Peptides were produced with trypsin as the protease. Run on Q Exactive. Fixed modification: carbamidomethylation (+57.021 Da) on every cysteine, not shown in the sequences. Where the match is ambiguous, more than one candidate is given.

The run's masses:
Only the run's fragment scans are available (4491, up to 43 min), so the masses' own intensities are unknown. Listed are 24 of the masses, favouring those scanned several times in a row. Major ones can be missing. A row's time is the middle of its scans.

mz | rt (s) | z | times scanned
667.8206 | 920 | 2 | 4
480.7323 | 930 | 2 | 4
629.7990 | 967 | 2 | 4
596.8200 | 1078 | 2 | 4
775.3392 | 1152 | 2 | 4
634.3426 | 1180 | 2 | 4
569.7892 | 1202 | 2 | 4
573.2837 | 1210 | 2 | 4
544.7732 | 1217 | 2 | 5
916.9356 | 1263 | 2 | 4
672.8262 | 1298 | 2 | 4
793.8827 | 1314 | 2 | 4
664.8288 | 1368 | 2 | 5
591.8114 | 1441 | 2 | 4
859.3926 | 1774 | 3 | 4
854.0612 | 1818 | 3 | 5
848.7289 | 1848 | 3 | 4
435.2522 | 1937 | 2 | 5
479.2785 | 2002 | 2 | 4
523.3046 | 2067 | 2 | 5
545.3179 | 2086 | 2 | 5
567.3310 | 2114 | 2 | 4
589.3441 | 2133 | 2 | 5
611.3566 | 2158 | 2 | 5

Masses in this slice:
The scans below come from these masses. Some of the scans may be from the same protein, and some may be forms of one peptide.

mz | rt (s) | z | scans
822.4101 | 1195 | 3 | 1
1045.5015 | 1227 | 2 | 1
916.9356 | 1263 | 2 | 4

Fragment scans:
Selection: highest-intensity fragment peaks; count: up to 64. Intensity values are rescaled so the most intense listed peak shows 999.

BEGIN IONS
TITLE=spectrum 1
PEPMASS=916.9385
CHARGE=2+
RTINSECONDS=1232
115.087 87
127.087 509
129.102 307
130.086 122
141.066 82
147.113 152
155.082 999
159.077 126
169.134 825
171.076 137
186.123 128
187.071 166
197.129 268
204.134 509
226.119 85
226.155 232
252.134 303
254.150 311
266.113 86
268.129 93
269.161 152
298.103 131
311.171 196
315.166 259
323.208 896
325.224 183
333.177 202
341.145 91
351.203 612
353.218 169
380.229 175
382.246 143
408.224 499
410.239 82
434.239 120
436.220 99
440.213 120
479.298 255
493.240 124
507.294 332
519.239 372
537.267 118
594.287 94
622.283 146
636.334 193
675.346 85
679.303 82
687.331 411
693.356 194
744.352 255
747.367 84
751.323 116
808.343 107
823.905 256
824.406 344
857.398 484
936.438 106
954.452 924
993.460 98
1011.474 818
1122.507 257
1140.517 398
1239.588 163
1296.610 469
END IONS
Explained peaks:
m/z 147.113: y1
m/z 204.134: y2
m/z 333.177: y3
m/z 519.239: y5
m/z 687.331: y7
m/z 744.352: y8
m/z 823.905: y18²⁺
m/z 187.071: b2
m/z 341.145: b4
m/z 129.102: y1-H2O
m/z 130.086: y1-NH3
m/z 186.123: y2-H2O
m/z 315.166: y3-H2O
m/z 266.113: b3-H2O
m/z 159.077: a2
m/z 226.119: int GPA
m/z 252.134: int PGP
m/z 824.406: y18²⁺ iso1
Putative peptide: GEPGPTGIQ(deam)GPPGPAGEEGK - fairly confident, 85%

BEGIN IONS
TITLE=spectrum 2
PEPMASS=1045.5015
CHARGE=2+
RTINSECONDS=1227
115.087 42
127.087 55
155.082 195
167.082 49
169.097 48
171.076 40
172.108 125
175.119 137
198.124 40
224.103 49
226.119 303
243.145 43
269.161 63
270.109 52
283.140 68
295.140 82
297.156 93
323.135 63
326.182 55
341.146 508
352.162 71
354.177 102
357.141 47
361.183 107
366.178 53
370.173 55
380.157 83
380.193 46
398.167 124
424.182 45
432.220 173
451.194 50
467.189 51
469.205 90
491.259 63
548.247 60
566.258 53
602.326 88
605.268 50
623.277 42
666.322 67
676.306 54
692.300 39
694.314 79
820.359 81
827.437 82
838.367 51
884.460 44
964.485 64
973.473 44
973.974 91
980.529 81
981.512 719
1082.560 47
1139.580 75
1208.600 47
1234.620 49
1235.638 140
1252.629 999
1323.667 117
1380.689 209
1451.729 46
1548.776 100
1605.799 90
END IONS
Explained peaks:
m/z 175.119: y1
m/z 361.183: y3
m/z 1252.629: y13
m/z 1323.667: y14
m/z 1380.689: y15
m/z 1451.729: y16
m/z 1548.776: y17
m/z 1605.799: y18
m/z 973.473: y22²⁺
m/z 370.173: b5
m/z 838.367: b11
m/z 1234.620: y13-H2O
m/z 224.103: b3-H2O
m/z 352.162: b5-H2O
m/z 467.189: b6-H2O
m/z 692.300: b9-H2O
m/z 820.359: b11-H2O
m/z 226.119: int PGA
m/z 270.109: int DGP
m/z 283.140: int GPQ
m/z 297.156: int PAGA
m/z 341.146: int PGAD
m/z 380.193: int PGPQ
m/z 398.167: int PGADG
m/z 973.974: y22²⁺ iso1
Putative peptide: GSPGADGPAGAPGTPGPQGISGQ(deam)R - fairly confident, 85%

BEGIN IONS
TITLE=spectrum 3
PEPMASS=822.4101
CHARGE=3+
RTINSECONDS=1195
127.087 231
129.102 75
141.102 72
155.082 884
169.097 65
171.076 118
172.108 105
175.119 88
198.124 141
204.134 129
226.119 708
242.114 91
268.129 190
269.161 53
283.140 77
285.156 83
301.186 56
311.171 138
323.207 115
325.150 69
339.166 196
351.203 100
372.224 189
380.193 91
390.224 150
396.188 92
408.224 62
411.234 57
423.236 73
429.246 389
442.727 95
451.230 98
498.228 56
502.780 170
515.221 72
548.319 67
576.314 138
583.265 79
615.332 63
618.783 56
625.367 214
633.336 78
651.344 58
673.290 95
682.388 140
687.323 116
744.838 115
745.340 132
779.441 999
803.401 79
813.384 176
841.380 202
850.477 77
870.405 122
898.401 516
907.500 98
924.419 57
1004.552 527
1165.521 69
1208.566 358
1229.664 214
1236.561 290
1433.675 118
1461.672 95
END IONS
Explained peaks:
m/z 204.134: y2
m/z 372.224: y4
m/z 429.246: y5
m/z 625.367: y7
m/z 682.388: y8
m/z 779.441: y9
m/z 390.224: y9²⁺
m/z 850.477: y10
m/z 907.500: y11
m/z 1004.552: y12
m/z 502.780: y12²⁺
m/z 1229.664: y15
m/z 615.332: y15²⁺
m/z 803.401: y28³⁺
m/z 515.221: b5
m/z 673.290: b7
m/z 1165.521: b13
m/z 583.265: b13²⁺
m/z 1236.561: b14
m/z 618.783: b14²⁺
m/z 1461.672: b17
m/z 129.102: y1-H2O
m/z 1208.566: a14
m/z 1433.675: a17
m/z 226.119: int PGA
m/z 242.114: int GPS
m/z 283.140: int GAPG
m/z 311.171: int GPVG
m/z 339.166: int PSGP
m/z 351.203: int PGPV
m/z 380.193: int PGAPG
m/z 408.224: int PGPVG
m/z 451.230: int PGAPGA
Putative peptide: GDRGETGPSGPPGAPGAPGAPGPVGPAGK - fairly confident, 90%

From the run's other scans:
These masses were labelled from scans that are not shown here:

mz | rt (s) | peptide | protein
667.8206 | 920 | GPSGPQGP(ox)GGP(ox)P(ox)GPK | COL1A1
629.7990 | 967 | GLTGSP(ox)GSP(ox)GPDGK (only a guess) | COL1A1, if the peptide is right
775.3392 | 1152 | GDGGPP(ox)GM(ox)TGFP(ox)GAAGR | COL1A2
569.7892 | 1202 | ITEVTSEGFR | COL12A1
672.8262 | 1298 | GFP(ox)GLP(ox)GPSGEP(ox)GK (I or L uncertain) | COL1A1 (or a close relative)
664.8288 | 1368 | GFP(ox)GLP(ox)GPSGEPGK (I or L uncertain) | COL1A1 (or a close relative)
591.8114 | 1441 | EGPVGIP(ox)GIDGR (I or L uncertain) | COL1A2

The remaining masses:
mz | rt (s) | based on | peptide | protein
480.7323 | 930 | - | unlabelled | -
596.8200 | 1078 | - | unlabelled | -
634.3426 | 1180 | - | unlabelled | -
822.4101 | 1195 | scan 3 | GDRGETGPSGPPGAPGAPGAPGPVGPAGK | -
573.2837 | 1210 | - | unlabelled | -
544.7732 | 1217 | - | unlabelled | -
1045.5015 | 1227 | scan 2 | GSPGADGPAGAPGTPGPQGISGQ(deam)R | -
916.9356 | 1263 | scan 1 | GEPGPTGIQ(deam)GPPGPAGEEGK | -
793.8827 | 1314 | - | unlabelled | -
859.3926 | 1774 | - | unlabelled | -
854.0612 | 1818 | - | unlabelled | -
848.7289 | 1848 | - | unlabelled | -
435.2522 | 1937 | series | probably a PEG-type polymer or detergent, in a series with steps of C2H4O | -
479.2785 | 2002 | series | probably a PEG-type polymer or detergent, in a series with steps of C2H4O | -
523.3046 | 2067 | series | probably a PEG-type polymer or detergent, in a series with steps of C2H4O | -
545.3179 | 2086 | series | probably a PEG-type polymer or detergent, in a series with steps of C2H4O | -
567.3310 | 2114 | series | probably a PEG-type polymer or detergent, in a series with steps of C2H4O | -
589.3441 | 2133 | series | probably a PEG-type polymer or detergent, in a series with steps of C2H4O | -
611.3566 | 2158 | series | probably a PEG-type polymer or detergent, in a series with steps of C2H4O | -